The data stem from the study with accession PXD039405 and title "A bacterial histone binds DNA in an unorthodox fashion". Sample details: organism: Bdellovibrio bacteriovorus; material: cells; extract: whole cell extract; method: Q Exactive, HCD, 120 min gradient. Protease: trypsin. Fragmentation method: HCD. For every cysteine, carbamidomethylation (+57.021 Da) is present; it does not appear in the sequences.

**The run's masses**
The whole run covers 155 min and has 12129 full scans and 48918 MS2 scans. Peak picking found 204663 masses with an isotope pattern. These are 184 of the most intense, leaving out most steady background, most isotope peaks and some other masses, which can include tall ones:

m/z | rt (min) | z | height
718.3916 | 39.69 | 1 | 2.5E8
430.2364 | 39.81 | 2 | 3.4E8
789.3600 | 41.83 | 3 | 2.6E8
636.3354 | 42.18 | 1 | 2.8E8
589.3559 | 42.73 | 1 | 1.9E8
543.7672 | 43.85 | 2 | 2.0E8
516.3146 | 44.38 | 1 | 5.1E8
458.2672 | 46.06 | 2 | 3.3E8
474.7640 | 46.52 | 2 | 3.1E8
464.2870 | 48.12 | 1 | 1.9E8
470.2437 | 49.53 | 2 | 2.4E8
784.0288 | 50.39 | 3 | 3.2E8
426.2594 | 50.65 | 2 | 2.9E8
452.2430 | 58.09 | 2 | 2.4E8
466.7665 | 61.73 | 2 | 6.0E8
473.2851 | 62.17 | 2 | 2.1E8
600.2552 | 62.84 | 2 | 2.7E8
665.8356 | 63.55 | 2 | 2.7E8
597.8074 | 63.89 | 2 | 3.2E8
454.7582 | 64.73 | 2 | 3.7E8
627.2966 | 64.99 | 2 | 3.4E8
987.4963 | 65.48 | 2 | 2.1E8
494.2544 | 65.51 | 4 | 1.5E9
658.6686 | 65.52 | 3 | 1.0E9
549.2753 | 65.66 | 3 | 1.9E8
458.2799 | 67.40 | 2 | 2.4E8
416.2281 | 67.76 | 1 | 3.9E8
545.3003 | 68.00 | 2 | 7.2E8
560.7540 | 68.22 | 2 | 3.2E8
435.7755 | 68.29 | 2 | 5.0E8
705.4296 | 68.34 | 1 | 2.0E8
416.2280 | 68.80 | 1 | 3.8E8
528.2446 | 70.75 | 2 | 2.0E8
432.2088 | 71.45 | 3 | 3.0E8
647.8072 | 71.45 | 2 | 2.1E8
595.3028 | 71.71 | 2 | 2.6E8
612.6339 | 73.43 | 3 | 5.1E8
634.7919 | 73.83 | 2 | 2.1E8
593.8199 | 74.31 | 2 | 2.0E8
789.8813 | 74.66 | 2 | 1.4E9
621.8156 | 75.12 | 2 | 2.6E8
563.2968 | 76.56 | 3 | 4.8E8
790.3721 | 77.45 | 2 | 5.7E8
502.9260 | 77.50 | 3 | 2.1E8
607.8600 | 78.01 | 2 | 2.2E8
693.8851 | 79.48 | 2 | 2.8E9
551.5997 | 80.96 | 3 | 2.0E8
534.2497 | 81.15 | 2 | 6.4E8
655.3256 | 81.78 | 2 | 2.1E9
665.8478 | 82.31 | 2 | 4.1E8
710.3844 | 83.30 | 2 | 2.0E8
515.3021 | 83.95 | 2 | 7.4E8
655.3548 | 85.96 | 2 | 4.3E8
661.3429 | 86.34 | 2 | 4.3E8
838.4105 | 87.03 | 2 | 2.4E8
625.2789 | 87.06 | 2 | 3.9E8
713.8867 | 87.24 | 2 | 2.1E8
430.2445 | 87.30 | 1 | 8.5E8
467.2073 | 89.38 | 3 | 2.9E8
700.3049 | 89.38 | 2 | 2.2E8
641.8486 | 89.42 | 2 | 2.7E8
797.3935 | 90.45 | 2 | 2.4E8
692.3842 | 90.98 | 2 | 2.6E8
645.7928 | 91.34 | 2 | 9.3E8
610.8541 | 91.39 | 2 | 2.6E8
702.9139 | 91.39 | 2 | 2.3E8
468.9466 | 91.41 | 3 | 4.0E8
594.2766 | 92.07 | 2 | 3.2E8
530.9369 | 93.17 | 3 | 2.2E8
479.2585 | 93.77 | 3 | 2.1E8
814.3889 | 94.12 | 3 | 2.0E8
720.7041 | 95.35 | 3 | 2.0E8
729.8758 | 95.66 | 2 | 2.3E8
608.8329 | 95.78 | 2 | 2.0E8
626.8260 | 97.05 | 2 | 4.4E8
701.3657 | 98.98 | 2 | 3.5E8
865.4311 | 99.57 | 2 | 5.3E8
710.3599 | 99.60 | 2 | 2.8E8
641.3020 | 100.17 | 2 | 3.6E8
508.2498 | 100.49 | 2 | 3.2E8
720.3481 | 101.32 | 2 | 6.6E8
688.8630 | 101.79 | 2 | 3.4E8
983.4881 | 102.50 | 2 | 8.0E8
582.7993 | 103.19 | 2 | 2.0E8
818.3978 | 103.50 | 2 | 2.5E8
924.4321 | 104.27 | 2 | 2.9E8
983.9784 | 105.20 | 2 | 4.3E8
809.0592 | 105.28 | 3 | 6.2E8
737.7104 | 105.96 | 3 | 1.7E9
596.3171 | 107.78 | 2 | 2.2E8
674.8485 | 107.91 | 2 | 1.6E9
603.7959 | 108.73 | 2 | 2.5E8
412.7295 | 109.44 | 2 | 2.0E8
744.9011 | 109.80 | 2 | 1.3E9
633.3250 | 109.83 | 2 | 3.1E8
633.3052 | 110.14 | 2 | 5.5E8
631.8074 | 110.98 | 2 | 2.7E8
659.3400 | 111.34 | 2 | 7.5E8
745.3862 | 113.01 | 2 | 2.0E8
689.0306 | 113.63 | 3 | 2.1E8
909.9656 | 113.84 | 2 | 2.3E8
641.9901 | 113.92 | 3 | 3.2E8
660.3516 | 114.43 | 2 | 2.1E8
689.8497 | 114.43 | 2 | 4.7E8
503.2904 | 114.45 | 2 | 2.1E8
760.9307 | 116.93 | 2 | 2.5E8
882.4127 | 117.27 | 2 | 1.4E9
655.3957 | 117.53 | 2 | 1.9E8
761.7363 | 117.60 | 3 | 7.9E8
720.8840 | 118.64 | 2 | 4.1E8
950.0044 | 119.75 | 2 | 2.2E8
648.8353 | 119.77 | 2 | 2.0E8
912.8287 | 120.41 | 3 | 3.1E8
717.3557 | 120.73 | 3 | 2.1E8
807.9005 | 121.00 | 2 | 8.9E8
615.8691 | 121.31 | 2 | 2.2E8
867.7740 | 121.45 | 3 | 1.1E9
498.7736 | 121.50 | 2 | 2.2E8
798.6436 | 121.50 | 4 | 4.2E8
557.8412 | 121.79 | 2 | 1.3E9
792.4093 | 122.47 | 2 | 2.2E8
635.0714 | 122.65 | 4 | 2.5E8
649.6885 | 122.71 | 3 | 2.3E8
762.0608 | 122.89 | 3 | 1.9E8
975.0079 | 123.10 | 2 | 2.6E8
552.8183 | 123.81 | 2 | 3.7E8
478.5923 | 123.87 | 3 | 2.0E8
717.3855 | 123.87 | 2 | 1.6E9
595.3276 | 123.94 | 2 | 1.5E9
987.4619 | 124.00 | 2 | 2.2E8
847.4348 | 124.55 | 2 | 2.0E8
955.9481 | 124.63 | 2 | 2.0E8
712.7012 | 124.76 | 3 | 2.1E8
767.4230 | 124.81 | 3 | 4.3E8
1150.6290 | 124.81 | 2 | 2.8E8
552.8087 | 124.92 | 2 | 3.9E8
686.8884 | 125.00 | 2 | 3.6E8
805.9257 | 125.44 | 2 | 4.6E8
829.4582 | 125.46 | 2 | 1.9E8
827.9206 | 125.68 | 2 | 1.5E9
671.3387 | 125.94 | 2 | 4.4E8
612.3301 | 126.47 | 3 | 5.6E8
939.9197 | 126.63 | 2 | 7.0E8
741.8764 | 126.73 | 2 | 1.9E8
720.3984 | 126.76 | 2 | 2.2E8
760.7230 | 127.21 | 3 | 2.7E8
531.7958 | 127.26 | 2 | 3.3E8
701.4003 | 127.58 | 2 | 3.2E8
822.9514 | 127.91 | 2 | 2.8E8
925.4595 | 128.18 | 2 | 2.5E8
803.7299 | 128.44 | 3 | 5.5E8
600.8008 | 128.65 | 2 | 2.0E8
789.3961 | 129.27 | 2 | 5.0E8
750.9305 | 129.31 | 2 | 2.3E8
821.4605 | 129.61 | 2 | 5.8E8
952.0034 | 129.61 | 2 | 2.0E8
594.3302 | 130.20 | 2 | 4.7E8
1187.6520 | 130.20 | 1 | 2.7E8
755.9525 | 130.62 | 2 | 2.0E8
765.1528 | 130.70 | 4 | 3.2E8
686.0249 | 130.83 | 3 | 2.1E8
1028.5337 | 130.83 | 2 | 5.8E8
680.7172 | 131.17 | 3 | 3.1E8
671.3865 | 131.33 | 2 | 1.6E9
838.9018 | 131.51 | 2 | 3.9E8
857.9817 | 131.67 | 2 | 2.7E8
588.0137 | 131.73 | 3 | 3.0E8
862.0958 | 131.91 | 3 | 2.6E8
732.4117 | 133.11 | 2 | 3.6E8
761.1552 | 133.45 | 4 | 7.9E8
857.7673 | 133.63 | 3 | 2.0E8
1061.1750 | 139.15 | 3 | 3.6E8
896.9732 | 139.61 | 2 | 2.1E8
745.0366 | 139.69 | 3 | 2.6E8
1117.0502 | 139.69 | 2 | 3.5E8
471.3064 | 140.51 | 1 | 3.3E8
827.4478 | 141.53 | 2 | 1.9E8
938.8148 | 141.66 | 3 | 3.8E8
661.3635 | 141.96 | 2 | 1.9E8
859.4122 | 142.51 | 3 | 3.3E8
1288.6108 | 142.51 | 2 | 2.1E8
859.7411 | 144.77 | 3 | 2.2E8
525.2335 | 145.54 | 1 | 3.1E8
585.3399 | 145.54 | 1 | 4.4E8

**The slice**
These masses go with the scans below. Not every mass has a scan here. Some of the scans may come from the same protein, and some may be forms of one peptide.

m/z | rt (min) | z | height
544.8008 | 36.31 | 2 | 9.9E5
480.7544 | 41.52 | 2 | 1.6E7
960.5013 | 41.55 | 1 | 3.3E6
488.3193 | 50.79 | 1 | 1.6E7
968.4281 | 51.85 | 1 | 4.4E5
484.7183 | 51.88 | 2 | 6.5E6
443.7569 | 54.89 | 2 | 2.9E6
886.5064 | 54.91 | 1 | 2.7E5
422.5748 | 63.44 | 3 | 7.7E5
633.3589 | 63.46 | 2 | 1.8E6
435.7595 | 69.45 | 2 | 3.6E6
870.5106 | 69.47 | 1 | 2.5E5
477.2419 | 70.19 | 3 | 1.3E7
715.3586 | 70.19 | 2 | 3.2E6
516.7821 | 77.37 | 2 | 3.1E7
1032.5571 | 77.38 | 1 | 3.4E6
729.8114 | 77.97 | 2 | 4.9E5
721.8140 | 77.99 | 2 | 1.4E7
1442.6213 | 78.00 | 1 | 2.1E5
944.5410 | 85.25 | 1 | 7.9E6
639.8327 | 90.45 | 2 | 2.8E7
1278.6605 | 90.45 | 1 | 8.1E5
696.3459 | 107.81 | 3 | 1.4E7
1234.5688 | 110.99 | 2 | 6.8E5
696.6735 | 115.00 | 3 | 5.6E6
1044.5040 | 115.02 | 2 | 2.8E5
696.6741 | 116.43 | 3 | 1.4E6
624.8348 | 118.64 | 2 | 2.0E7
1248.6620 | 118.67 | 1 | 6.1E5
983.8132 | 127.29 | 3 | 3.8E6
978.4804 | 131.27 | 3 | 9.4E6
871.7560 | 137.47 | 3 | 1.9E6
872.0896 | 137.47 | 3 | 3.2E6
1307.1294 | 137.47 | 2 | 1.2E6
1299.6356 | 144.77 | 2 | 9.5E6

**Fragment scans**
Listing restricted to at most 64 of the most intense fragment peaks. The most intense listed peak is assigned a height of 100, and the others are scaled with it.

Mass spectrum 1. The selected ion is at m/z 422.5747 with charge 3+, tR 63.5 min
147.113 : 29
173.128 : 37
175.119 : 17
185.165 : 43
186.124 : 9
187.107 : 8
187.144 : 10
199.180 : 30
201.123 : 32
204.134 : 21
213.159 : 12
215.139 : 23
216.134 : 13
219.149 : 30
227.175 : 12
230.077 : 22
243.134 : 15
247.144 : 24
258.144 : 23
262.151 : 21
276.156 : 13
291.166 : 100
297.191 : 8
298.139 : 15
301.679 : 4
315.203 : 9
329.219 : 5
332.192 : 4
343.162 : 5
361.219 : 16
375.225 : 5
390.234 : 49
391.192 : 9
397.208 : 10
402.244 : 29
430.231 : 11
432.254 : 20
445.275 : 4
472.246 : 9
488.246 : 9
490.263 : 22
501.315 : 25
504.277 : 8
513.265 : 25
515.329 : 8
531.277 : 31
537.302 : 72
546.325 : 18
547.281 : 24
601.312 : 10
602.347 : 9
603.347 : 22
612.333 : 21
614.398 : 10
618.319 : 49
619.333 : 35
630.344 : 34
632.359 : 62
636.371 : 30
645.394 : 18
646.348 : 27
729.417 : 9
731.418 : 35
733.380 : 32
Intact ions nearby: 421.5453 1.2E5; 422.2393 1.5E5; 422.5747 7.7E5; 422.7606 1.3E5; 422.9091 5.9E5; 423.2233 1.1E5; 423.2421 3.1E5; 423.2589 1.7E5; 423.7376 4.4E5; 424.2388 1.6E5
Annotation: y1 (147.113), y2-H2O (186.124), y2-NH3 (187.107), y2 (204.134), b2 (216.134), y3 (291.166), b3-H2O (297.191), b3 (315.203), y4 (390.234), b4 (430.231), b5-H2O (513.265), b5 (531.277), y5 (537.302), a6 (602.347), b6-H2O (612.333), b6 (630.344), y6 (636.371), b7 (729.417)
Best match: SKVDTVVFVSGK (very high, 99%)
Source protein: oxoglutarate dehydrogenase (succinyl-transferring) (sucA, Q6MJP2)

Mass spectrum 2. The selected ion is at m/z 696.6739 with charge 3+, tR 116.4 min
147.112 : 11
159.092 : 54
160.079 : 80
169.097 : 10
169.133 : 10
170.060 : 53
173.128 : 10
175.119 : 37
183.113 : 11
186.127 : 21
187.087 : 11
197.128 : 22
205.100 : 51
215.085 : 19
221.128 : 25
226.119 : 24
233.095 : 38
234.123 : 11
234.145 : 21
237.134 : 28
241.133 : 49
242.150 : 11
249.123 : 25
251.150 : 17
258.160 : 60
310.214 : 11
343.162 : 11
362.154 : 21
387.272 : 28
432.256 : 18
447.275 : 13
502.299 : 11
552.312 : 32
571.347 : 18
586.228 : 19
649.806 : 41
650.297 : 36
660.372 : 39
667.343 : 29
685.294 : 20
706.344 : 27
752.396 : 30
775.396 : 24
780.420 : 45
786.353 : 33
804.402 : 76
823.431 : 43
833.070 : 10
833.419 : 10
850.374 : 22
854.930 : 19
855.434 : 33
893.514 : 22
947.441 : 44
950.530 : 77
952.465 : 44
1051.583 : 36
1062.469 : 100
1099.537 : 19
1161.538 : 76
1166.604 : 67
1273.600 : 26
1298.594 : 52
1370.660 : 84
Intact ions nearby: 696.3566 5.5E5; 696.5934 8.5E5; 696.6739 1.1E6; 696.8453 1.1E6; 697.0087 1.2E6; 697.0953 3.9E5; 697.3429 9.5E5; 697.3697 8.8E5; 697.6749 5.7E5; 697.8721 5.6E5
Annotation: y1 (175.119), a2 (205.100), b2-H2O (215.085), b2 (233.095), internal PVL (310.214), b3-H2O (362.154), y4 (432.256), y12 2+ (649.806), y6 (660.372), y13 2+ (706.344), y7 (775.396), y15 2+ (804.402), y16 2+ (854.930), y16 2+ M+1 (855.434), y9 (947.441), y10 (1062.469), y11 (1161.538), y12 (1298.594)
Best match: MTFTPVLHVN(+0.98)GDDVESAVR (very high, 99%)
Source protein: oxoglutarate dehydrogenase (succinyl-transferring) (sucA, Q6MJP2)

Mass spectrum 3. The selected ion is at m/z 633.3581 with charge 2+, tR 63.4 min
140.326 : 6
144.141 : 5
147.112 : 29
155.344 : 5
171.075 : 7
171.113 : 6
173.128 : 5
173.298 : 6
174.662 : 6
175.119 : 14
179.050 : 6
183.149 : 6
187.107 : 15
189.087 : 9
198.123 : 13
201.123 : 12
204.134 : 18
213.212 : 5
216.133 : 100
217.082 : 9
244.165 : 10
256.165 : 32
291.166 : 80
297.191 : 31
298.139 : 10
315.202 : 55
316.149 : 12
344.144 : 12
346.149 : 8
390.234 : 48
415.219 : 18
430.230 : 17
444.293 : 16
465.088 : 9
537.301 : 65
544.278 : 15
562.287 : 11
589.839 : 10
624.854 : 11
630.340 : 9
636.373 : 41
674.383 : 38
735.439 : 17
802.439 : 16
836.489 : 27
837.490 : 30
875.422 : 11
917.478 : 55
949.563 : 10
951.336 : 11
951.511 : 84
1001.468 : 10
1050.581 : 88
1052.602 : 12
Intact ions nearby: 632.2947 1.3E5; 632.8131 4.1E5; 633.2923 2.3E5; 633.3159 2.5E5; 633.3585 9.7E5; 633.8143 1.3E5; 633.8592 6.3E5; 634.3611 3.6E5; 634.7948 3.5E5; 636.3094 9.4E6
The same neutral mass as scan 1, at another charge and at about the same time. Shared peaks include that scan's b4, b6, y1, y2, y3, y4, y5 and y6.
Annotation: y1 (147.112), internal TV-CO (173.128), y2-NH3 (187.107), internal DT-CO (189.087), b2-H2O (198.123), internal TV (201.123), y2 (204.134), b2 (216.133), internal DT (217.082), y3 (291.166), b3-H2O (297.191), internal VDT-H2O (298.139), b3 (315.202), internal VDT (316.149), y4 (390.234), internal VDTV (415.219), b4 (430.230), y5 (537.301), y11 2+ (589.839), b6 (630.340), y6 (636.373), y7 (735.439), y8 (836.489), y9 (951.511), y10 (1050.581)
Best match: SKVDTVVFVSGK (very high, 99%)
Source protein: oxoglutarate dehydrogenase (succinyl-transferring) (sucA, Q6MJP2)

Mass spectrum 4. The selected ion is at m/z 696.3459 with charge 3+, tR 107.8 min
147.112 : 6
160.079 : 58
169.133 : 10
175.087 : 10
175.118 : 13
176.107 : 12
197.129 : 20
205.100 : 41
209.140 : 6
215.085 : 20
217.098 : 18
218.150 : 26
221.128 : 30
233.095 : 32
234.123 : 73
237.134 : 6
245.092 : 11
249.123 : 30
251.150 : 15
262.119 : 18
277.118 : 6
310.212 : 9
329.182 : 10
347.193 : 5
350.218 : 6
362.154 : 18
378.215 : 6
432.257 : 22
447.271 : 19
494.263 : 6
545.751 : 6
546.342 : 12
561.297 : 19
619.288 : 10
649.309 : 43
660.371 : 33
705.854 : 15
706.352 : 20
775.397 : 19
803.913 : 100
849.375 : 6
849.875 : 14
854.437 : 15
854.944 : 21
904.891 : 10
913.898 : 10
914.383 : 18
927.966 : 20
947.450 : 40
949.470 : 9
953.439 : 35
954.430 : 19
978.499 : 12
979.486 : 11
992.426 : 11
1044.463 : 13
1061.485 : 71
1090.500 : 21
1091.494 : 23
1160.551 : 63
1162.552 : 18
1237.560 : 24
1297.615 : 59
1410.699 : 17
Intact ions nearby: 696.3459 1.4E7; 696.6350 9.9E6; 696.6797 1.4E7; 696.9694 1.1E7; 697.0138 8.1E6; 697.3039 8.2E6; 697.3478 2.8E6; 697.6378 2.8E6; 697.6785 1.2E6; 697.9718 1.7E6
Relative to scan 2, this peptide measures about 0.98 Da lighter. Shared peaks include that scan's b2, y1, y4, y6, y7 and y9. Shifted by that mass, divided by the ion's charge: that scan's y10 to 1061.485, y11 to 1160.551, y12 to 1297.615, y12 2+ to 649.309, y13 2+ to 705.854.
Annotation: internal PV-CO (169.133), y1 (175.118), internal PV (197.129), a2 (205.100), internal HV-CO (209.140), b2-H2O (215.085), internal TF-CO (221.128), b2 (233.095), internal HV (237.134), internal TF (249.123), internal LH (251.150), internal PVL (310.212), internal VLH (350.218), b3-H2O (362.154), y4 (432.257), internal PVLH (447.271), internal PVLHV (546.342), y5 (561.297), y12 2+ (649.309), y6 (660.371), y13 2+ (705.854), y13 2+ M+1 (706.352), y7 (775.397), y15 2+ (803.913), y16 2+ (854.437), y16 2+ M+1 (854.944), y17 2+ (927.966), y9 (947.450), y18 2+ (978.499), y10-NH3 (1044.463), y10 (1061.485), y11 (1160.551), y12 (1297.615), y13 (1410.699)
Best match: MTFTPVLHVNGDDVESAVR (very high, 99%)
Source protein: oxoglutarate dehydrogenase (succinyl-transferring) (sucA, Q6MJP2)
Likely co-fragmented peptide: NFENCSVFHGSEWFEAK, 3+, precursor 696.64. Ions: y1 (147.112), y2 (218.150), b2 (262.119), y3 (347.193), y4 (494.263), y8 (953.439), y9 (1090.500), y10 (1237.560)

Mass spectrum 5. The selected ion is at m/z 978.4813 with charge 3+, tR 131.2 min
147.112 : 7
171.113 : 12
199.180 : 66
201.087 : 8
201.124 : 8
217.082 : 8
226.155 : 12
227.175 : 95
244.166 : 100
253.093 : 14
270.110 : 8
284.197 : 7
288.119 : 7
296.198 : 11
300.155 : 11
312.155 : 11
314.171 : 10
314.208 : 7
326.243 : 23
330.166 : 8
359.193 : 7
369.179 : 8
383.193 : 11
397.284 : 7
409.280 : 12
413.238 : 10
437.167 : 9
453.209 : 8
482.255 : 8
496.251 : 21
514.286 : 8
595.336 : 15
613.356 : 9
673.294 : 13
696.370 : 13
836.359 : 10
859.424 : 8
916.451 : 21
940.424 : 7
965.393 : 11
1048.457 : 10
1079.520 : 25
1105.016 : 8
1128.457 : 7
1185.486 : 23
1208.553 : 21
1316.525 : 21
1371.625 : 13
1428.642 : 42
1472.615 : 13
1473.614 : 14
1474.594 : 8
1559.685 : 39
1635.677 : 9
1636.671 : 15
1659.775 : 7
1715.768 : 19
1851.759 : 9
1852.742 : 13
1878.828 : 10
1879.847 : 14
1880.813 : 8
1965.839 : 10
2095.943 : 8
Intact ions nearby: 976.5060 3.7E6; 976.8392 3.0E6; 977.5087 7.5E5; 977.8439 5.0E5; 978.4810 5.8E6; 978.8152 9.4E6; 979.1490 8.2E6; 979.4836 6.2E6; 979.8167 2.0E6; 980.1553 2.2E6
Annotation: y1 (147.112), internal VA (171.113), a2 (199.180), internal AE (201.087), internal SI (201.124), internal ES (217.082), y2-H2O (226.155), b2 (227.175), y2 (244.166), internal HD (253.093), internal AES-H2O (270.110), internal LVA (284.197), internal AES (288.119), internal SIL-H2O (296.198), internal VAE (300.155), internal ESI-H2O (312.155), internal SIL (314.208), b3 (326.243), internal ESI (330.166), y3 (359.193), b4 (397.284), internal LVAE (413.238), internal SEYG (437.167), internal TVHD (453.209), y4 (496.251), b6-H2O (595.336), b6 (613.356), y6 (696.370), y7 (859.424), y8 (916.451), y9 (1079.520), y10 (1208.553), y11 (1371.625), y12 (1428.642), y13 (1559.685), y15 (1715.768), y16 (1878.828)
Best match: LLVAESILSEYGVMGYEYGYTVHDPK (very high, 99%)
Source protein: oxoglutarate dehydrogenase (succinyl-transferring) (sucA, Q6MJP2)

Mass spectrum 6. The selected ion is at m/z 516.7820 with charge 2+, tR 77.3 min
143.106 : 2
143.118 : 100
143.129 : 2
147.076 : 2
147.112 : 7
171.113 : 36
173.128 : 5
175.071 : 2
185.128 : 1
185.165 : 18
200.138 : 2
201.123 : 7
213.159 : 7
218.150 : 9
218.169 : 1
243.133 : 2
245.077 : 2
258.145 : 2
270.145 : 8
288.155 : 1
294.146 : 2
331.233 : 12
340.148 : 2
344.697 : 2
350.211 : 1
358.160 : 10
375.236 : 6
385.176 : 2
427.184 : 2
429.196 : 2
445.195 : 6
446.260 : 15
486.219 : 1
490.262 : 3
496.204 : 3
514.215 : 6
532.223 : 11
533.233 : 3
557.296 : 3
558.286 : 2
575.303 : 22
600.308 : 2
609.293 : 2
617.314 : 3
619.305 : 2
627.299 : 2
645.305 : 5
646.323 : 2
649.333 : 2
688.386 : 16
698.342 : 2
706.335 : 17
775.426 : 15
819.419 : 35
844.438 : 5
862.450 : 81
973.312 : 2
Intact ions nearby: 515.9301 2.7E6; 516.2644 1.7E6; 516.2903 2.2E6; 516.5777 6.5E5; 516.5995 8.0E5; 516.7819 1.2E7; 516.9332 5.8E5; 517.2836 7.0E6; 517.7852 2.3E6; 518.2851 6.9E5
Annotation: a2 (143.118), internal SS-CO (147.076), y1 (147.112), b2 (171.113), internal SS (175.071), internal LA (185.128), y2-H2O (200.138), y2-NH3 (201.123), y2 (218.150), internal IE (243.133), internal ED (245.077), b3 (258.145), y5 2+ (288.155), y3 (331.233), internal IED-H2O (340.148), y6 2+ (344.697), internal IED (358.160), internal EDLA (429.196), internal SIED (445.195), y4 (446.260), y5-H2O (557.296), y5 (575.303), y6 (688.386), y7 (775.426), y8-H2O (844.438), y8 (862.450)
Best match: AVSSIEDLAK (very high, 99%)
Source protein: oxoglutarate dehydrogenase (succinyl-transferring) (sucA, Q6MJP2)

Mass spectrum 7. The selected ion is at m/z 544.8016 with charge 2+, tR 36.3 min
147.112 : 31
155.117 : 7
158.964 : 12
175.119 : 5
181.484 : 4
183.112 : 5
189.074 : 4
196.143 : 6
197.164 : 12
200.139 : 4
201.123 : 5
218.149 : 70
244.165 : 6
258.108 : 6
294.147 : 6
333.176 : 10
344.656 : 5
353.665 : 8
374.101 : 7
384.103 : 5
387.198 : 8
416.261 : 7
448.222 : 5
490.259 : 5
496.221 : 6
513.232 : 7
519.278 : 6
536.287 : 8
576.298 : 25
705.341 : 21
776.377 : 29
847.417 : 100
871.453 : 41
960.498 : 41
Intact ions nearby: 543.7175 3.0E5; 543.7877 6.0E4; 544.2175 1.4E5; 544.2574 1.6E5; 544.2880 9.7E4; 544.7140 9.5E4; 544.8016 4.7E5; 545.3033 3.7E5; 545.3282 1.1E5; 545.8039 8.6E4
Annotation: y1 (147.112), y2-H2O (200.139), y2-NH3 (201.123), y2 (218.149), internal AEG (258.108), y3 (333.176), y5 (519.278), precursor-NH3 2+ (536.287), y6 (576.298), y7 (705.341), y8 (776.377), y9 (847.417), b9 (871.453), y10 (960.498)
Best match: KLAAEGSVDAK (very high, 99%)
Source protein: oxoglutarate dehydrogenase (succinyl-transferring) (sucA, Q6MJP2)

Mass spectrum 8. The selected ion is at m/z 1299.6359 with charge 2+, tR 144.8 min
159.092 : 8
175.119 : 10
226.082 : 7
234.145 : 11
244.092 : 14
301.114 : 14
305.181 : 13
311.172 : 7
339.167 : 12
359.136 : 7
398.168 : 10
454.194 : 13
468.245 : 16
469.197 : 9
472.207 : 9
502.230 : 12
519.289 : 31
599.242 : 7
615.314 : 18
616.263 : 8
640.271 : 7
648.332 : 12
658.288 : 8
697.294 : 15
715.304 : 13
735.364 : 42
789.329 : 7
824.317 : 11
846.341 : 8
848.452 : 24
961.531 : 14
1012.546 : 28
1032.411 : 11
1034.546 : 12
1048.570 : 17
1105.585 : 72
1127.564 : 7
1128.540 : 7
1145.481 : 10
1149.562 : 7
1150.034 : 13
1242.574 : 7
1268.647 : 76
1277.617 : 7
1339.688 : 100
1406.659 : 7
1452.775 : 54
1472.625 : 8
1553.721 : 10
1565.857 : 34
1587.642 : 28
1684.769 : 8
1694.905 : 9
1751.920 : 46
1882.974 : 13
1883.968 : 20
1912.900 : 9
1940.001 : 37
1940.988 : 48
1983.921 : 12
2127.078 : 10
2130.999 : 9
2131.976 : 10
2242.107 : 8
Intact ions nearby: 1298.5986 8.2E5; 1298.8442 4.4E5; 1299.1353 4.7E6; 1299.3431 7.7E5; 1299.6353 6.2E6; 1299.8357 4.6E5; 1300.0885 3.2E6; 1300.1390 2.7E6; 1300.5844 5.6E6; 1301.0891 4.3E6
Annotation: imm. W (159.092), y1 (175.119), b2-H2O (226.082), b2 (244.092), b3-H2O (339.167), internal DWG (359.136), b4-H2O (454.194), b4 (472.207), y5 (519.289), b5-H2O (640.271), y6 (648.332), b5 (658.288), b6-H2O (697.294), b6 (715.304), y7 (735.364), b7 (846.341), y8 (848.452), y9 (961.531), b9 (1032.411), y10 (1048.570), y11 (1105.585), b10 (1145.481), y12 (1268.647), y13 (1339.688), y14 (1452.775), y15 (1565.857), y16 (1694.905), y17 (1751.920), y18 (1882.974), y18 M+1 (1883.968), y19 (1940.001)
Best match: ENIDWGMGELLAYGSLLSEGTSVR with an M+1 precursor (very high, 99%)
Source protein: oxoglutarate dehydrogenase (succinyl-transferring) (sucA, Q6MJP2)

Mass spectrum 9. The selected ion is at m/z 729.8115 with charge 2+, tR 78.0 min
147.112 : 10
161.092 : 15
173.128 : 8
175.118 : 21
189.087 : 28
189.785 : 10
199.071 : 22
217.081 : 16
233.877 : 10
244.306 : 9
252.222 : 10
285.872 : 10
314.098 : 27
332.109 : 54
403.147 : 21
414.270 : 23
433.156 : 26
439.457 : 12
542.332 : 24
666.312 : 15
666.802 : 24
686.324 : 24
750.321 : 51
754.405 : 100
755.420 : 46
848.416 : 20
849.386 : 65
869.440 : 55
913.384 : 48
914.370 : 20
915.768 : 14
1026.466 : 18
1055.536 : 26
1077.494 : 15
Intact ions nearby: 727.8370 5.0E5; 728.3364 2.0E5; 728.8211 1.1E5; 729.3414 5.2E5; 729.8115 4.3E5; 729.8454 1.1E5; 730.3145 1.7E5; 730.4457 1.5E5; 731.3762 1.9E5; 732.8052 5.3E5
Annotation: a2 (161.092), y1 (175.118), b2 (189.087), b4 (433.156), y6-CH4SO (686.324), y6 (750.321), y7-CH4SO (849.386), y7 (913.384), y8 (1026.466), y9-CH4SO (1077.494)
Best match: TSEDLYNQAM(+15.99)DR (high, 90%)
Source protein: oxoglutarate dehydrogenase (succinyl-transferring) (sucA, Q6MJP2)
Likely co-fragmented peptide: DTDASVDPDGAGPLK, 2+, precursor 729.34. Ions: y1 (147.112), b2 (217.081), b3 (332.109), b4 (403.147), y4 (414.270), y6 (542.332), y8 (754.405), y9 (869.440), y11 (1055.536)

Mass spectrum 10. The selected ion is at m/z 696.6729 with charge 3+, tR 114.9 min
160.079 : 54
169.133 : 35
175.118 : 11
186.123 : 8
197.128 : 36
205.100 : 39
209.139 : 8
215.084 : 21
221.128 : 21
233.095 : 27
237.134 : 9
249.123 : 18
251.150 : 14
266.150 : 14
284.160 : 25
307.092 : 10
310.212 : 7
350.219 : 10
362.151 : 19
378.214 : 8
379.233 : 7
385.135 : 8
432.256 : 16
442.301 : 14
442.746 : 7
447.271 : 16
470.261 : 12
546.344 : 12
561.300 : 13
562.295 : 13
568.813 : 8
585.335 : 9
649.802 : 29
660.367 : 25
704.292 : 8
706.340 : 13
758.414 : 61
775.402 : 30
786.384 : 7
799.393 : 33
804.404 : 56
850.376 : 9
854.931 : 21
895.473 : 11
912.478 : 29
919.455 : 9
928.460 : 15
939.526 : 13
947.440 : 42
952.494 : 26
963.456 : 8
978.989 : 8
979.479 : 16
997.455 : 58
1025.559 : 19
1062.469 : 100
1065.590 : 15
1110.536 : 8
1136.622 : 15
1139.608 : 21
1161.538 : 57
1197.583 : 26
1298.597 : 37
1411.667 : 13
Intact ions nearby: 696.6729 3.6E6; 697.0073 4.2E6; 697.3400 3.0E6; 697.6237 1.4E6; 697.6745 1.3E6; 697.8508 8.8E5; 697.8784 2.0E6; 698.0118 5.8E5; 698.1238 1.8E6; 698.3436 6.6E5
The same precursor as scan 2. Recurring here: scan 2's y9, y10, y11, y12, y12 2+, y13 2+, y15 2+ and y16 2+.
Annotation: internal PV-CO (169.133), y1 (175.118), internal PV (197.128), a2 (205.100), internal HV-CO (209.139), b2-H2O (215.084), internal TF-CO (221.128), b2 (233.095), internal HV (237.134), internal TF (249.123), internal LH (251.150), internal PVL (310.212), internal VLH (350.219), b3-H2O (362.151), y4 (432.256), internal PVLH (447.271), y5 (561.300), y12 2+ (649.802), y6 (660.367), y13 2+ (706.340), y7 (775.402), y15 2+ (804.404), y16 2+ (854.931), y17-H2O 2+ (919.455), y17 2+ (928.460), y9 (947.440), y18 2+ (978.989), y10 (1062.469), y11 (1161.538), y12 (1298.597), y13 (1411.667)
Best match: MTFTPVLHVN(+0.98)GDDVESAVR (very high, 99%)
Source protein: oxoglutarate dehydrogenase (succinyl-transferring) (sucA, Q6MJP2)

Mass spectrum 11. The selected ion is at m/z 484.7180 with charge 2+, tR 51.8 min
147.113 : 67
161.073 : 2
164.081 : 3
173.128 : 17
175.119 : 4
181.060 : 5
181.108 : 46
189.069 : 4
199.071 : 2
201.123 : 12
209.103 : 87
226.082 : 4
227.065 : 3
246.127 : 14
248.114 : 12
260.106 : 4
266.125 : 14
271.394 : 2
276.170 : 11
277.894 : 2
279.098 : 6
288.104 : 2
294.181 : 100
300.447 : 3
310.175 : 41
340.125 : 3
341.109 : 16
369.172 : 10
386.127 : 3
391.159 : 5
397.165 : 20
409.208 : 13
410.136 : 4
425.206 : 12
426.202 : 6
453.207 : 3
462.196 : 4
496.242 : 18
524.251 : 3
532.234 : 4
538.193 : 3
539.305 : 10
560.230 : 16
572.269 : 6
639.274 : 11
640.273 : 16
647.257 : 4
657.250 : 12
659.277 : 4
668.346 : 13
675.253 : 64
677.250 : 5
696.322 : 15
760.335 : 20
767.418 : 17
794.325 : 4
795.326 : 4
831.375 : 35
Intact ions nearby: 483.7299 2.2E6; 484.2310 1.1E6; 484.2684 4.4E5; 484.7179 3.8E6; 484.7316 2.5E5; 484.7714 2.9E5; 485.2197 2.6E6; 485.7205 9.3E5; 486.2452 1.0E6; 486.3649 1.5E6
Annotation: y1 (147.113), internal GM-CO (161.073), a2 (181.108), internal GM (189.069), b2 (209.103), b3-H2O (248.114), internal AGM (260.106), b3 (266.125), y2-H2O (276.170), internal YD (279.098), y2 (294.181), a4 (369.172), b4 (397.165), y3 (409.208), internal MYD (410.136), a5 (532.234), b5 (560.230), y4 (572.269), a6 (647.257), b6-H2O (657.250), b6 (675.253), y6 (760.335), y7 (831.375)
Best match: HAGMYDFK (very high, 99%)
Source protein: oxoglutarate dehydrogenase (succinyl-transferring) (sucA, Q6MJP2)

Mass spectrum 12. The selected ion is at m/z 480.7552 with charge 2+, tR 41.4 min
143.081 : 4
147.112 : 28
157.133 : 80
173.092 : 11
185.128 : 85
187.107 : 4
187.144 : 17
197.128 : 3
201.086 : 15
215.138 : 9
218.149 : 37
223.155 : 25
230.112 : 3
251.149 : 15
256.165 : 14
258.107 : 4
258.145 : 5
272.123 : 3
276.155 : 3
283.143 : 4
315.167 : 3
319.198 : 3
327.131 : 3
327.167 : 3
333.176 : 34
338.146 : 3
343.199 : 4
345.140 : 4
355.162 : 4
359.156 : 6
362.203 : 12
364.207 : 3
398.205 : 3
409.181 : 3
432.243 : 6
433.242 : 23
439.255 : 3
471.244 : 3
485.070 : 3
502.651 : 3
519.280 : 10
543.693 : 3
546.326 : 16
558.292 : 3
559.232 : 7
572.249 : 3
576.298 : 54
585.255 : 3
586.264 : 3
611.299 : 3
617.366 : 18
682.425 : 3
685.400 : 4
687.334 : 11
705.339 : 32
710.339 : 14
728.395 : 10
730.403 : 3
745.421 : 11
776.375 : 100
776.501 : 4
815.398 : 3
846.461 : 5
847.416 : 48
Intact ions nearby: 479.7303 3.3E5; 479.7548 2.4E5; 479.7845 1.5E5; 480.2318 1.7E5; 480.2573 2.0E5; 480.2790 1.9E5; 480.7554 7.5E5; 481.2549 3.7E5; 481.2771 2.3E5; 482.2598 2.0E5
Relative to scan 7, the neutral mass is about 128.09 Da lighter. The peaks in common include scan 7's y1, y2, y3, y5, y6, y7, y8 and y9.
Annotation: internal AA (143.081), y1 (147.112), a2 (157.133), internal AE-CO (173.092), b2 (185.128), internal SV (187.107), internal AE (201.086), y2 (218.149), b3 (256.165), internal AEG (258.107), internal AAE (272.123), y3-H2O (315.167), y3 (333.176), internal AEGS (345.140), internal GSVD (359.156), y4 (432.243), y5 (519.280), y6-H2O (558.292), y6 (576.298), y7-H2O (687.334), y7 (705.339), y8 (776.375), y9 (847.416)
Best match: LAAEGSVDAK (very high, 99%)
Source protein: oxoglutarate dehydrogenase (succinyl-transferring) (sucA, Q6MJP2)
Likely co-fragmented peptide: LTQAIASQK, 2+, precursor 480.28. Ions: b2 (215.138), b3 (343.199), y3 (362.203), y4 (433.242), y5 (546.326), y7 (745.421), y8 (846.461)

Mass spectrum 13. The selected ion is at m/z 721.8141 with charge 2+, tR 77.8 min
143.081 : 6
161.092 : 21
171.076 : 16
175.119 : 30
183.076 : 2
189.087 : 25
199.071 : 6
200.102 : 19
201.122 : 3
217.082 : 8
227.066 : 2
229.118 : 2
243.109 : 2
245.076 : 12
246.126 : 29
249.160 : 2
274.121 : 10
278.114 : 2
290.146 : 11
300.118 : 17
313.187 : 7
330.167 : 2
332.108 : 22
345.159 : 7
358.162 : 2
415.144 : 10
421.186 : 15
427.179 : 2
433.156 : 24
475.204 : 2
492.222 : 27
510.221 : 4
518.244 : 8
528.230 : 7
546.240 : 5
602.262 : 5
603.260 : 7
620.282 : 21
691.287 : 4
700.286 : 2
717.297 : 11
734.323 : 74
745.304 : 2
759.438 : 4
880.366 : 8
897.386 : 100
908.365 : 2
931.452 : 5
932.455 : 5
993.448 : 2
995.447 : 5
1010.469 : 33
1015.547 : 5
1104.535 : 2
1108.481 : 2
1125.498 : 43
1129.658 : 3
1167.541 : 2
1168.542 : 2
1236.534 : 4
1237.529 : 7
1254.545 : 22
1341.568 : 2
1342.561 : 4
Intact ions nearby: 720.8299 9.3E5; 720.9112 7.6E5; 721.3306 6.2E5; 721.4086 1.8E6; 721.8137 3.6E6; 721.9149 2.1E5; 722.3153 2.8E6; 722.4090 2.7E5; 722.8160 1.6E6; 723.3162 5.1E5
Against scan 9, this peptide measures about 15.99 Da lighter. The peaks in common include scan 9's b2, b4 and y1. Shifted by that mass: that scan's y6 to 734.323, y7 to 897.386, y8 to 1010.469.
Annotation: a2 (161.092), b2-H2O (171.076), y1 (175.119), b2 (189.087), internal SE-H2O (199.071), internal QA (200.102), internal DL-CO (201.122), internal SE (217.082), internal ED-H2O (227.066), internal DL (229.118), internal NQ (243.109), internal ED (245.076), internal YN (278.114), y2 (290.146), b3-H2O (300.118), internal SED (332.108), internal EDL (358.162), b4-H2O (415.144), y3 (421.186), b4 (433.156), y4 (492.222), a5 (518.244), b5-H2O (528.230), b5 (546.240), y5-NH3 (603.260), y5 (620.282), b6-H2O (691.287), y6-NH3 (717.297), y6 (734.323), y7-NH3 (880.366), y7 (897.386), y8-NH3 (993.448), y8 (1010.469), y9-NH3 (1108.481), y9 (1125.498), y10-H2O (1236.534), y10 (1254.545), y11 (1341.568)
Best match: TSEDLYNQAMDR (very high, 99%)
Source protein: oxoglutarate dehydrogenase (succinyl-transferring) (sucA, Q6MJP2)

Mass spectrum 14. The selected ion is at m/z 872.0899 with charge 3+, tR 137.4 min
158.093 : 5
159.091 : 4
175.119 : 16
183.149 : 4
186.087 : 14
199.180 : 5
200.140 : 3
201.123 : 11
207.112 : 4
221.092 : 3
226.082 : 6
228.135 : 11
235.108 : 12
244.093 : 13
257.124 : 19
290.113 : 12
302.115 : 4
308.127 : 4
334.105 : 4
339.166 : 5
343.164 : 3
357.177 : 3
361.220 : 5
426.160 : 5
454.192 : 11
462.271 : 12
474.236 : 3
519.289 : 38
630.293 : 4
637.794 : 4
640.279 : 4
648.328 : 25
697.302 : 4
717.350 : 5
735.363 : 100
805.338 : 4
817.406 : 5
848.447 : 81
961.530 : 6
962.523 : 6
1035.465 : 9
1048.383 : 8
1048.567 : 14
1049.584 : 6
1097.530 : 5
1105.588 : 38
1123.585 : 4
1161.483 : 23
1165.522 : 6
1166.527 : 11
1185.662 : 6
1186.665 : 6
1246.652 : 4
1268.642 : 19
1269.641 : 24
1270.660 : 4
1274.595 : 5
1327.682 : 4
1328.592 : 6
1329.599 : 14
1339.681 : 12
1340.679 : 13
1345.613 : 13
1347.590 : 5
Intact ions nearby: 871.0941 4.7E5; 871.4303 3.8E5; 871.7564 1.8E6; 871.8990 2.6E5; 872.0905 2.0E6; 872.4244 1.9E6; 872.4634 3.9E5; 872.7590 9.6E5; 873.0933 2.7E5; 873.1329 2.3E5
Annotation: y1-NH3 (158.093), imm. W (159.091), y1 (175.119), internal NI-CO (200.140), internal SL (201.123), internal AY-CO (207.112), internal YG (221.092), b2-H2O (226.082), internal NI (228.135), internal AY (235.108), b2 (244.093), internal DW (302.115), internal M(+15.99)GE (334.105), b3-H2O (339.166), internal NID (343.164), b3 (357.177), y3 (361.220), b4-H2O (454.192), y4 (462.271), y5 (519.289), b5-H2O (640.279), y6 (648.328), b6-H2O (697.302), y7-H2O (717.350), y7 (735.363), y8 (848.447), y9 (961.530), y10 (1048.567), y11 (1105.588), b10 (1161.483), y12 (1268.642), y12 M+1 (1269.641), b12-NH3 (1328.592), b12-NH3 M+1 (1329.599), y13 (1339.681), y13 M+1 (1340.679), b12 (1345.613)
Best match: ENIDWGM(+15.99)GELLAYGSLLSEGTSVR with an M+1 precursor (very high, 98%)
Source protein: oxoglutarate dehydrogenase (succinyl-transferring) (sucA, Q6MJP2)

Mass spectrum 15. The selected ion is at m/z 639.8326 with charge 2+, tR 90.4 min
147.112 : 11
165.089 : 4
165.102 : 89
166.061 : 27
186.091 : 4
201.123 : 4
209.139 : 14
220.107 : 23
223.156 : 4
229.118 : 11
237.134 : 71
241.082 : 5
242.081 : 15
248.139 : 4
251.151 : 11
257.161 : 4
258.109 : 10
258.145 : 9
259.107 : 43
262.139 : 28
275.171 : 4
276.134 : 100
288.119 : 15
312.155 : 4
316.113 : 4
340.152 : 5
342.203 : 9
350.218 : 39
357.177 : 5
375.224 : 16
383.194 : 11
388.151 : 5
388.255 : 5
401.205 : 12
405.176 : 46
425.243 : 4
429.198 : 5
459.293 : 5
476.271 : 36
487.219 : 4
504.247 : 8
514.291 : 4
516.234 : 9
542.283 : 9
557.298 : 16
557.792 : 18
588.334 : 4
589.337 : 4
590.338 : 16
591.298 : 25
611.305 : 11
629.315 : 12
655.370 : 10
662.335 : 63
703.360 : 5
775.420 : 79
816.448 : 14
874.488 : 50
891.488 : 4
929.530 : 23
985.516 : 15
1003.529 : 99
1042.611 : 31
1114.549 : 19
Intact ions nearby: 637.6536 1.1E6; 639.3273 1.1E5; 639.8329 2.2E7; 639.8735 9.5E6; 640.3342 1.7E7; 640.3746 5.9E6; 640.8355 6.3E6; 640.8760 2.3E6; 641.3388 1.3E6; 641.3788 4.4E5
Annotation: y1 (147.112), internal EV-CO (201.123), internal EV (229.118), a2 (248.139), internal QE (258.109), b2-NH3 (259.107), y2 (262.139), b2 (276.134), internal ADT (288.119), internal EVI (342.203), internal QEV (357.177), y3 (375.224), b3-NH3 (388.151), internal IADT (401.205), b3 (405.176), y4 (476.271), b4-NH3 (487.219), b4 (504.247), y10-H2O 2+ (557.298), y5 (591.298), y6 (662.335), y7 (775.420), y8 (874.488), y9-H2O (985.516), y9 (1003.529), b10-H2O (1114.549)
Best match: FQEVIADTIDK (very high, 99%)
Source protein: oxoglutarate dehydrogenase (succinyl-transferring) (sucA, Q6MJP2)
Likely co-fragmented peptide: VHLLLDEALQK, 2+, precursor 639.87. Ions: b2 (237.134), y2 (275.171), b3 (350.218), y3 (388.255), y4 (459.293), y5 (588.334), y6 (703.360), y7 (816.448), b8 (891.488), y8 (929.530), y9 (1042.611)

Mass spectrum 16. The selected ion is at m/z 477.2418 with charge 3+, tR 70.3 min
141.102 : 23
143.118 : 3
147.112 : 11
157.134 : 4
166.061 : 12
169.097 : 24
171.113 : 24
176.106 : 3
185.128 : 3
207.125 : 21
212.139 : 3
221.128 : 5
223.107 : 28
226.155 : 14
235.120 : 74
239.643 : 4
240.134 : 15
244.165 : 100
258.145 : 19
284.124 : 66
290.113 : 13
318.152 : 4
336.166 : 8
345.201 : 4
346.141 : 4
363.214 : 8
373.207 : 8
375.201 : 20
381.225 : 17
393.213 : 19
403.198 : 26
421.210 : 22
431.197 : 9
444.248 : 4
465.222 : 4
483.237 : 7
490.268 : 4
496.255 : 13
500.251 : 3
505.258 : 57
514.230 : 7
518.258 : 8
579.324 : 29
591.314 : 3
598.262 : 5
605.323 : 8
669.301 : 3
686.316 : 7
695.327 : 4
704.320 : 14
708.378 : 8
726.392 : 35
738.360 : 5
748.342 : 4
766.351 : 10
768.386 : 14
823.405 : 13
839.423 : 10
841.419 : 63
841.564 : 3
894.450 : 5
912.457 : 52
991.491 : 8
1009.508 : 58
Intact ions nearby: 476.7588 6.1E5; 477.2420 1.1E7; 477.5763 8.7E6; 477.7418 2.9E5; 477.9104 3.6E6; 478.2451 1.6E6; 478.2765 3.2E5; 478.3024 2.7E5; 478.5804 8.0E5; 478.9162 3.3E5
Annotation: internal PA-CO (141.102), a2 (143.118), y1 (147.112), internal PA (169.097), b2 (171.113), internal PH-CO (207.125), y2-H2O (226.155), internal PH (235.120), y4 2+ (239.643), b3-H2O (240.134), y2 (244.165), b3 (258.145), internal PAD (284.124), internal TPH (336.166), y3-H2O (363.214), y3 (381.225), a4 (393.213), b4-H2O (403.198), b4 (421.210), internal FTPH (483.237), a5 (490.268), y9-H2O 2+ (496.255), b5-H2O (500.251), y9 2+ (505.258), b5 (518.258), y5 (579.324), b7-H2O (686.316), b7 (704.320), y6-H2O (708.378), y6 (726.392), y7-H2O (823.405), y7 (841.419), y8-H2O (894.450), y8 (912.457), y9-H2O (991.491), y9 (1009.508)
Best match: IGSYPADFTPHPK (very high, 99%)
Source protein: oxoglutarate dehydrogenase (succinyl-transferring) (sucA, Q6MJP2)

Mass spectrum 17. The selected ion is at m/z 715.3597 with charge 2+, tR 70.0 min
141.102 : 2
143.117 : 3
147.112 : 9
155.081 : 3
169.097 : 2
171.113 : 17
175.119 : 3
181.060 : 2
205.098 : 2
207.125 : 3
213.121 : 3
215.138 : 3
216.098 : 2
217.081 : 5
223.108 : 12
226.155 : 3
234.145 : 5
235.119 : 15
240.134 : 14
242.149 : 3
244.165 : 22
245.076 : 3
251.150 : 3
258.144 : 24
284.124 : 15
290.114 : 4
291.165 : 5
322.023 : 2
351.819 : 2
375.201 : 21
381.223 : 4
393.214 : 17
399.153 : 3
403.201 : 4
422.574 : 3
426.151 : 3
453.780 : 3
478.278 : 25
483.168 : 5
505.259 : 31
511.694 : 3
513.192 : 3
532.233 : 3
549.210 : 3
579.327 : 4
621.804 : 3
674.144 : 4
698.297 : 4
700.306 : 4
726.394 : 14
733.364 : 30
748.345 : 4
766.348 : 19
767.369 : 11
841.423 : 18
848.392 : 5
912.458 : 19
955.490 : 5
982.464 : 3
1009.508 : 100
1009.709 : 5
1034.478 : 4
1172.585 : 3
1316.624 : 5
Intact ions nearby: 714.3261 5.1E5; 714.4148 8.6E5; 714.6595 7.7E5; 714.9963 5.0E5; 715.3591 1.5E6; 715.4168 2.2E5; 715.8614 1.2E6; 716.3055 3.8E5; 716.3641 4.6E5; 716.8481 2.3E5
Same neutral mass as scan 16, in a different charge state and at about the same time. Shared peaks include that scan's y2, y3, y5, y6, y7, y8, y9 and y9 2+.
Annotation: internal PA-CO (141.102), a2 (143.117), y1 (147.112), internal PA (169.097), b2 (171.113), internal PH-CO (207.125), y2-H2O (226.155), internal PH (235.119), b3-H2O (240.134), y2 (244.165), b3 (258.144), internal PAD (284.124), y3 (381.223), b4-H2O (403.201), y4 (478.278), y9 2+ (505.259), y5 (579.327), y6 (726.394), y7 (841.423), y8 (912.458), y9 (1009.508), y10 (1172.585), y12 (1316.624)
Best match: IGSYPADFTPHPK (very high, 99%)
Source protein: oxoglutarate dehydrogenase (succinyl-transferring) (sucA, Q6MJP2)

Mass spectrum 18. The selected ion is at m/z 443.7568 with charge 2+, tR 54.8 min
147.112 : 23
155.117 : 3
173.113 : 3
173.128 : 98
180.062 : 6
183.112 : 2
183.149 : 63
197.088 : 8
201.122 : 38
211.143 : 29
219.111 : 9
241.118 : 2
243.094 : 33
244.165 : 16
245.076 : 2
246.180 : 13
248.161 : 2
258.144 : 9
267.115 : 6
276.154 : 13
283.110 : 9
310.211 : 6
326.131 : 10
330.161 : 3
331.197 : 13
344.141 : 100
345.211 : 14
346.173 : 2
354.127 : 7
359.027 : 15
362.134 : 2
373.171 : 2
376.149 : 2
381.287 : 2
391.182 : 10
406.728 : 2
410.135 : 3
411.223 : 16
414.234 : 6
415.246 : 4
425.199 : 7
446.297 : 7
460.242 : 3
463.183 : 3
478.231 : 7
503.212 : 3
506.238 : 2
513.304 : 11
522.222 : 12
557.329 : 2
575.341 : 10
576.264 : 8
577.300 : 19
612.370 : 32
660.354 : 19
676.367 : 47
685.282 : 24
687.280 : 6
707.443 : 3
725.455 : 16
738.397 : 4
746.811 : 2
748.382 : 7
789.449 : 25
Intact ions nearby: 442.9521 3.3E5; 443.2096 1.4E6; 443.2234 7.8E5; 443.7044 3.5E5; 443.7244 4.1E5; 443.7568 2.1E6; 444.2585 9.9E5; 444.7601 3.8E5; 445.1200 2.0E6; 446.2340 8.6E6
Annotation: y1 (147.112), a2 (183.149), b2 (211.143), y2 (244.165), b3 (310.211), y3 (331.197), y4-CH4SO (414.234), y4 (478.231), y5-CH4SO (513.304), y5 (577.300), y6-CH4SO (612.370), y6 (676.367), y7-CH4SO (725.455), y7 (789.449)
Best match: PLVVM(+15.99)SPK (very high, 99%)
Source protein: oxoglutarate dehydrogenase (succinyl-transferring) (sucA, Q6MJP2)

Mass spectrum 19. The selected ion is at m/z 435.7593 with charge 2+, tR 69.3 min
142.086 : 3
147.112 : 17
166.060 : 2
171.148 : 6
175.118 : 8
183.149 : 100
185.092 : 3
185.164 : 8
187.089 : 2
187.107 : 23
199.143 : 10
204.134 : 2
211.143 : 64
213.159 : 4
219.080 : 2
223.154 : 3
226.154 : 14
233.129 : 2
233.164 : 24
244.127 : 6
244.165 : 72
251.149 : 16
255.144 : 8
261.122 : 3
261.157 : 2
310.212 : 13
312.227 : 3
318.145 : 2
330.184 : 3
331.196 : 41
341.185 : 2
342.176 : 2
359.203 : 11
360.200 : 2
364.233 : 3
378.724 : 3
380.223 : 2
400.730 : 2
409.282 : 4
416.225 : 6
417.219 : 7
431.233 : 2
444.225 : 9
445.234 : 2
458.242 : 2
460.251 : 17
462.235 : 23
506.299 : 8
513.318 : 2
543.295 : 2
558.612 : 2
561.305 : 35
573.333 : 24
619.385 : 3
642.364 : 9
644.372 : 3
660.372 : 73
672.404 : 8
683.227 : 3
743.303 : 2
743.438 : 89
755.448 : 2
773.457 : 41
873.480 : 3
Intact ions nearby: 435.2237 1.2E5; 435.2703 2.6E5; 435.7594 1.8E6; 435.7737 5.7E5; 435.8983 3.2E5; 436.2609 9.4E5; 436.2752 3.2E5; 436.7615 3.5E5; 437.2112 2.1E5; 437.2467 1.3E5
Relative to scan 18, the neutral mass is about 16.00 Da lighter. Recurring here: scan 18's b2, b3, y1, y2 and y3. Shifted by that mass: that scan's y4 to 462.235, y5 to 561.305, y6 to 660.372, y7 to 773.457.
Annotation: y1 (147.112), internal VV-CO (171.148), a2 (183.149), internal SP (185.092), internal LV-CO (185.164), internal VV (199.143), b2 (211.143), internal LV (213.159), internal MS (219.080), y2-H2O (226.154), y2 (244.165), b3 (310.212), internal LVV (312.227), internal VMS (318.145), internal VVM (330.184), y3 (331.196), b4 (409.282), y4-H2O (444.225), y4 (462.235), y5-H2O (543.295), y5 (561.305), y6-H2O (642.364), y6 (660.372), y7-H2O (755.448), y7 (773.457)
Best match: PLVVMSPK (very high, 99%)
Source protein: oxoglutarate dehydrogenase (succinyl-transferring) (sucA, Q6MJP2)

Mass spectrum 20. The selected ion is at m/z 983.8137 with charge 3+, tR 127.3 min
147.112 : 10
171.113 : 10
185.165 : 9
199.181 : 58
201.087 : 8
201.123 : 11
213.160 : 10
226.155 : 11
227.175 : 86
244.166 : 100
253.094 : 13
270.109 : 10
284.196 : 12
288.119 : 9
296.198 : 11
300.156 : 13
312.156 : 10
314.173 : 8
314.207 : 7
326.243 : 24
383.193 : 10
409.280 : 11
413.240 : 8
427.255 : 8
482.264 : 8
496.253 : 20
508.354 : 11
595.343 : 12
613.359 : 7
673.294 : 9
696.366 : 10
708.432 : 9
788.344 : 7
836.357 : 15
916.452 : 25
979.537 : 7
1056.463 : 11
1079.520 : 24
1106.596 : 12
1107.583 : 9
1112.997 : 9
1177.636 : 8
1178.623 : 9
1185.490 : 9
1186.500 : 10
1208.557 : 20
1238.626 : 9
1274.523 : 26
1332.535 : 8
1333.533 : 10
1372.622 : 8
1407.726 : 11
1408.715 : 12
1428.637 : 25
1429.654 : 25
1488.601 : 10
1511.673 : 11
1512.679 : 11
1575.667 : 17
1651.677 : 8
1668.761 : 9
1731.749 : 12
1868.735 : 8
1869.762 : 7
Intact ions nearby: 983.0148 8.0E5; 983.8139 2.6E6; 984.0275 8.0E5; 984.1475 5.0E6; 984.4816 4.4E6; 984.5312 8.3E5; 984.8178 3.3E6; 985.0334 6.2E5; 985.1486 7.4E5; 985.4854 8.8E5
Relative to scan 5, the neutral mass is about 16.00 Da heavier. The peaks in common include that scan's y1, y2, y4, y6, y8, y9, y10 and y12. Shifted by that mass: that scan's y13 to 1575.667, y15 to 1731.749.
Annotation: y1 (147.112), internal VA (171.113), internal LV-CO (185.165), a2 (199.181), internal AE (201.087), internal SI (201.123), internal LV (213.160), y2-H2O (226.155), b2 (227.175), y2 (244.166), internal HD (253.094), internal AES-H2O (270.109), internal LVA (284.196), internal AES (288.119), internal SIL-H2O (296.198), internal VAE (300.156), internal SIL (314.207), b3 (326.243), internal LVAE (413.240), y4 (496.253), b6-H2O (595.343), b6 (613.359), y6 (696.366), b7-H2O (708.432), y13 2+ (788.344), y8 (916.452), y9 (1079.520), y10 (1208.557), y12 (1428.637), y13-CH4SO (1511.673), y13-CH4SO M+1 (1512.679), y13 (1575.667), y15 (1731.749)
Best match: LLVAESILSEYGVM(+15.99)GYEYGYTVHDPK (very high, 99%)
Source protein: oxoglutarate dehydrogenase (succinyl-transferring) (sucA, Q6MJP2)

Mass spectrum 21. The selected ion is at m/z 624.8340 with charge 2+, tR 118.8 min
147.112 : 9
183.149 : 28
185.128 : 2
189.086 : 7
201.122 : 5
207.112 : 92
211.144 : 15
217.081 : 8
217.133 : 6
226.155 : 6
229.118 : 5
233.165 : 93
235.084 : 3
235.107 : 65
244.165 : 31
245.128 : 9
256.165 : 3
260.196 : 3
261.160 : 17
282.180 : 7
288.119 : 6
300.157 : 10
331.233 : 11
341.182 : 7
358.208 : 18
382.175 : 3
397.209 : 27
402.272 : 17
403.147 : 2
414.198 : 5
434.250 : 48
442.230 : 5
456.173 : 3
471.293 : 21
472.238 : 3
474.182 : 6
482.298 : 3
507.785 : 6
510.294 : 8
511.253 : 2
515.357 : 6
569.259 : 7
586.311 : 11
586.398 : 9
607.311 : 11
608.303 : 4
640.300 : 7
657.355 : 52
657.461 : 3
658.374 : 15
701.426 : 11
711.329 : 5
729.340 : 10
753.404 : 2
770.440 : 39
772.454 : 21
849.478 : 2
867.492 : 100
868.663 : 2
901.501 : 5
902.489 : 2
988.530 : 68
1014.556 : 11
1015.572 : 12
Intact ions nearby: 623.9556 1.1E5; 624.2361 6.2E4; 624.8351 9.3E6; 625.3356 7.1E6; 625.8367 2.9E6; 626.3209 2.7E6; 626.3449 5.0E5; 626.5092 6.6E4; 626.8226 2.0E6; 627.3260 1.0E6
Annotation: y1 (147.112), internal PL-CO (183.149), internal LA (185.128), internal DL-CO (201.122), a2 (207.112), internal PL (211.144), internal FP-CO (217.133), y2-H2O (226.155), internal DL (229.118), b2 (235.107), y2 (244.165), internal FP (245.128), internal PLA (282.180), internal LAD (300.157), y3-NH3 (341.182), y3 (358.208), b3 (382.175), internal PLAD (397.209), internal ADLN (414.198), y8 2+ (434.250), y4 (471.293), y9 2+ (507.785), internal PLADL (510.294), y6 (657.355), y7 (770.440), y8-H2O (849.478), y8 (867.492), y9 (1014.556)
Best match: AYFPLADLNPK (very high, 99%)
Source protein: oxoglutarate dehydrogenase (succinyl-transferring) (sucA, Q6MJP2)

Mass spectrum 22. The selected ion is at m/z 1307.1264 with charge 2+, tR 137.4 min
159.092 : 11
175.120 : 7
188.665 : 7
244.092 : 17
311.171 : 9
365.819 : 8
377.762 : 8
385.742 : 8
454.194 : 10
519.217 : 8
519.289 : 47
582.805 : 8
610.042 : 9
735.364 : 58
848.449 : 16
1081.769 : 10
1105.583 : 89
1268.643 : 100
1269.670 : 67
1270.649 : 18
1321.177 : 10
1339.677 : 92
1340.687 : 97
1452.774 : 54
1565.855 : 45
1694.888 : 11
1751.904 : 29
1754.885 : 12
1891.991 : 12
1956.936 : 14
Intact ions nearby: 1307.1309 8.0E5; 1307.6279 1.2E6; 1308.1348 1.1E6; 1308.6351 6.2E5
Annotation: imm. W (159.092), y1 (175.120), b2 (244.092), b4-H2O (454.194), y5 (519.289), y7 (735.364), y8 (848.449), y11 (1105.583), y12 (1268.643), y13 (1339.677), y13 M+1 (1340.687), y14 (1452.774), y15 (1565.855), y16 (1694.888), y17 (1751.904)
Best match: ENIDWGM(+15.99)GELLAYGSLLSEGTSVR (very high, 99%)
Source protein: oxoglutarate dehydrogenase (succinyl-transferring) (sucA, Q6MJP2)

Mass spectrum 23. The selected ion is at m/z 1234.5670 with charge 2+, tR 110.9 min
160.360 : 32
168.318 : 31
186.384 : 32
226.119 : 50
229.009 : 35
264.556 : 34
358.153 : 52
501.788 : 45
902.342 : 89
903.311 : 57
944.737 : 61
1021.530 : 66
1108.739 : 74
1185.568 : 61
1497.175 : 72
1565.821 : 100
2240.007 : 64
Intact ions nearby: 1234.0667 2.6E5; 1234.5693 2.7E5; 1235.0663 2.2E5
Annotation: b3 (358.153), b8 (902.342), y8 (1021.530), y13 (1565.821)
Best match: YGHNEGDEPAFTQPQMYELIK with an M+1 precursor (low, 60%)
Source protein: oxoglutarate dehydrogenase (succinyl-transferring) (sucA, Q6MJP2), if the peptide is right

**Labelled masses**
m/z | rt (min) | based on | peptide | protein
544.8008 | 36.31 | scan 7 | KLAAEGSVDAK | sucA
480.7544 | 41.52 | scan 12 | LAAEGSVDAK | sucA
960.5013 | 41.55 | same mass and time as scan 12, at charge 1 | LAAEGSVDAK | sucA
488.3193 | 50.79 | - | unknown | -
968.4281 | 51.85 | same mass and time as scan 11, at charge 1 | HAGMYDFK | sucA
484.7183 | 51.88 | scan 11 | HAGMYDFK | sucA
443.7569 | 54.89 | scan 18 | PLVVM(+15.99)SPK | sucA
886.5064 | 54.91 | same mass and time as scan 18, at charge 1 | PLVVM(+15.99)SPK | sucA
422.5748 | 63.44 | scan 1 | SKVDTVVFVSGK | sucA
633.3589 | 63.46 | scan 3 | SKVDTVVFVSGK | sucA
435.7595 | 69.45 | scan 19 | PLVVMSPK | sucA
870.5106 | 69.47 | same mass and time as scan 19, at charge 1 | PLVVMSPK | sucA
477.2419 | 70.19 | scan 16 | IGSYPADFTPHPK | sucA
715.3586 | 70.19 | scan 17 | IGSYPADFTPHPK | sucA
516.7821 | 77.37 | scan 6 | AVSSIEDLAK | sucA
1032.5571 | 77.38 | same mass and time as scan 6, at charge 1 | AVSSIEDLAK | sucA
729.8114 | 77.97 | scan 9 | TSEDLYNQAM(+15.99)DR | sucA
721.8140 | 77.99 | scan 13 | TSEDLYNQAMDR | sucA
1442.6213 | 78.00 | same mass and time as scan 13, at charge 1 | TSEDLYNQAMDR | sucA
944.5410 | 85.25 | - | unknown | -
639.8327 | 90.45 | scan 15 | FQEVIADTIDK | sucA
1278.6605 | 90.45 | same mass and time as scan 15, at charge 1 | FQEVIADTIDK | sucA
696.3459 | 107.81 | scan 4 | MTFTPVLHVNGDDVESAVR | sucA
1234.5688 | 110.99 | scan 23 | YGHNEGDEPAFTQPQMYELIK with an M+1 precursor (uncertain) | sucA, if the peptide is right
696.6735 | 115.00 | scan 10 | MTFTPVLHVN(+0.98)GDDVESAVR | sucA
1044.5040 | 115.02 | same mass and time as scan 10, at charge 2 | MTFTPVLHVN(+0.98)GDDVESAVR | sucA
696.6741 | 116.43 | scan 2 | MTFTPVLHVN(+0.98)GDDVESAVR | sucA
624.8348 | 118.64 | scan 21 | AYFPLADLNPK | sucA
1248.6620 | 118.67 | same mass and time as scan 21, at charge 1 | AYFPLADLNPK | sucA
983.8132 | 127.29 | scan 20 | LLVAESILSEYGVM(+15.99)GYEYGYTVHDPK | sucA
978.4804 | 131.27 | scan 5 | LLVAESILSEYGVMGYEYGYTVHDPK | sucA
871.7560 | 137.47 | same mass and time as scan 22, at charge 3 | ENIDWGM(+15.99)GELLAYGSLLSEGTSVR | sucA
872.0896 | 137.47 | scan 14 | ENIDWGM(+15.99)GELLAYGSLLSEGTSVR with an M+1 precursor | sucA
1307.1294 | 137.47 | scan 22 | ENIDWGM(+15.99)GELLAYGSLLSEGTSVR | sucA
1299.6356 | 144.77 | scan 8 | ENIDWGMGELLAYGSLLSEGTSVR with an M+1 precursor | sucA

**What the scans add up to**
- Scans 1, 2, 3, 4, 5, 6, 7, 8, 9, 10, 11, 12, 13, 14, 15, 16, 17, 18, 19, 20, 21 and 22: 13 peptides of oxoglutarate dehydrogenase (succinyl-transferring) (sucA, Q6MJP2). These scans cover residues 377-395, 453-475, 530-542, 558-581, 596-603, 607-617, 620-645, 740-747, 755-764 and 767-789 of its 901 residues. Scan 23 may belong here too.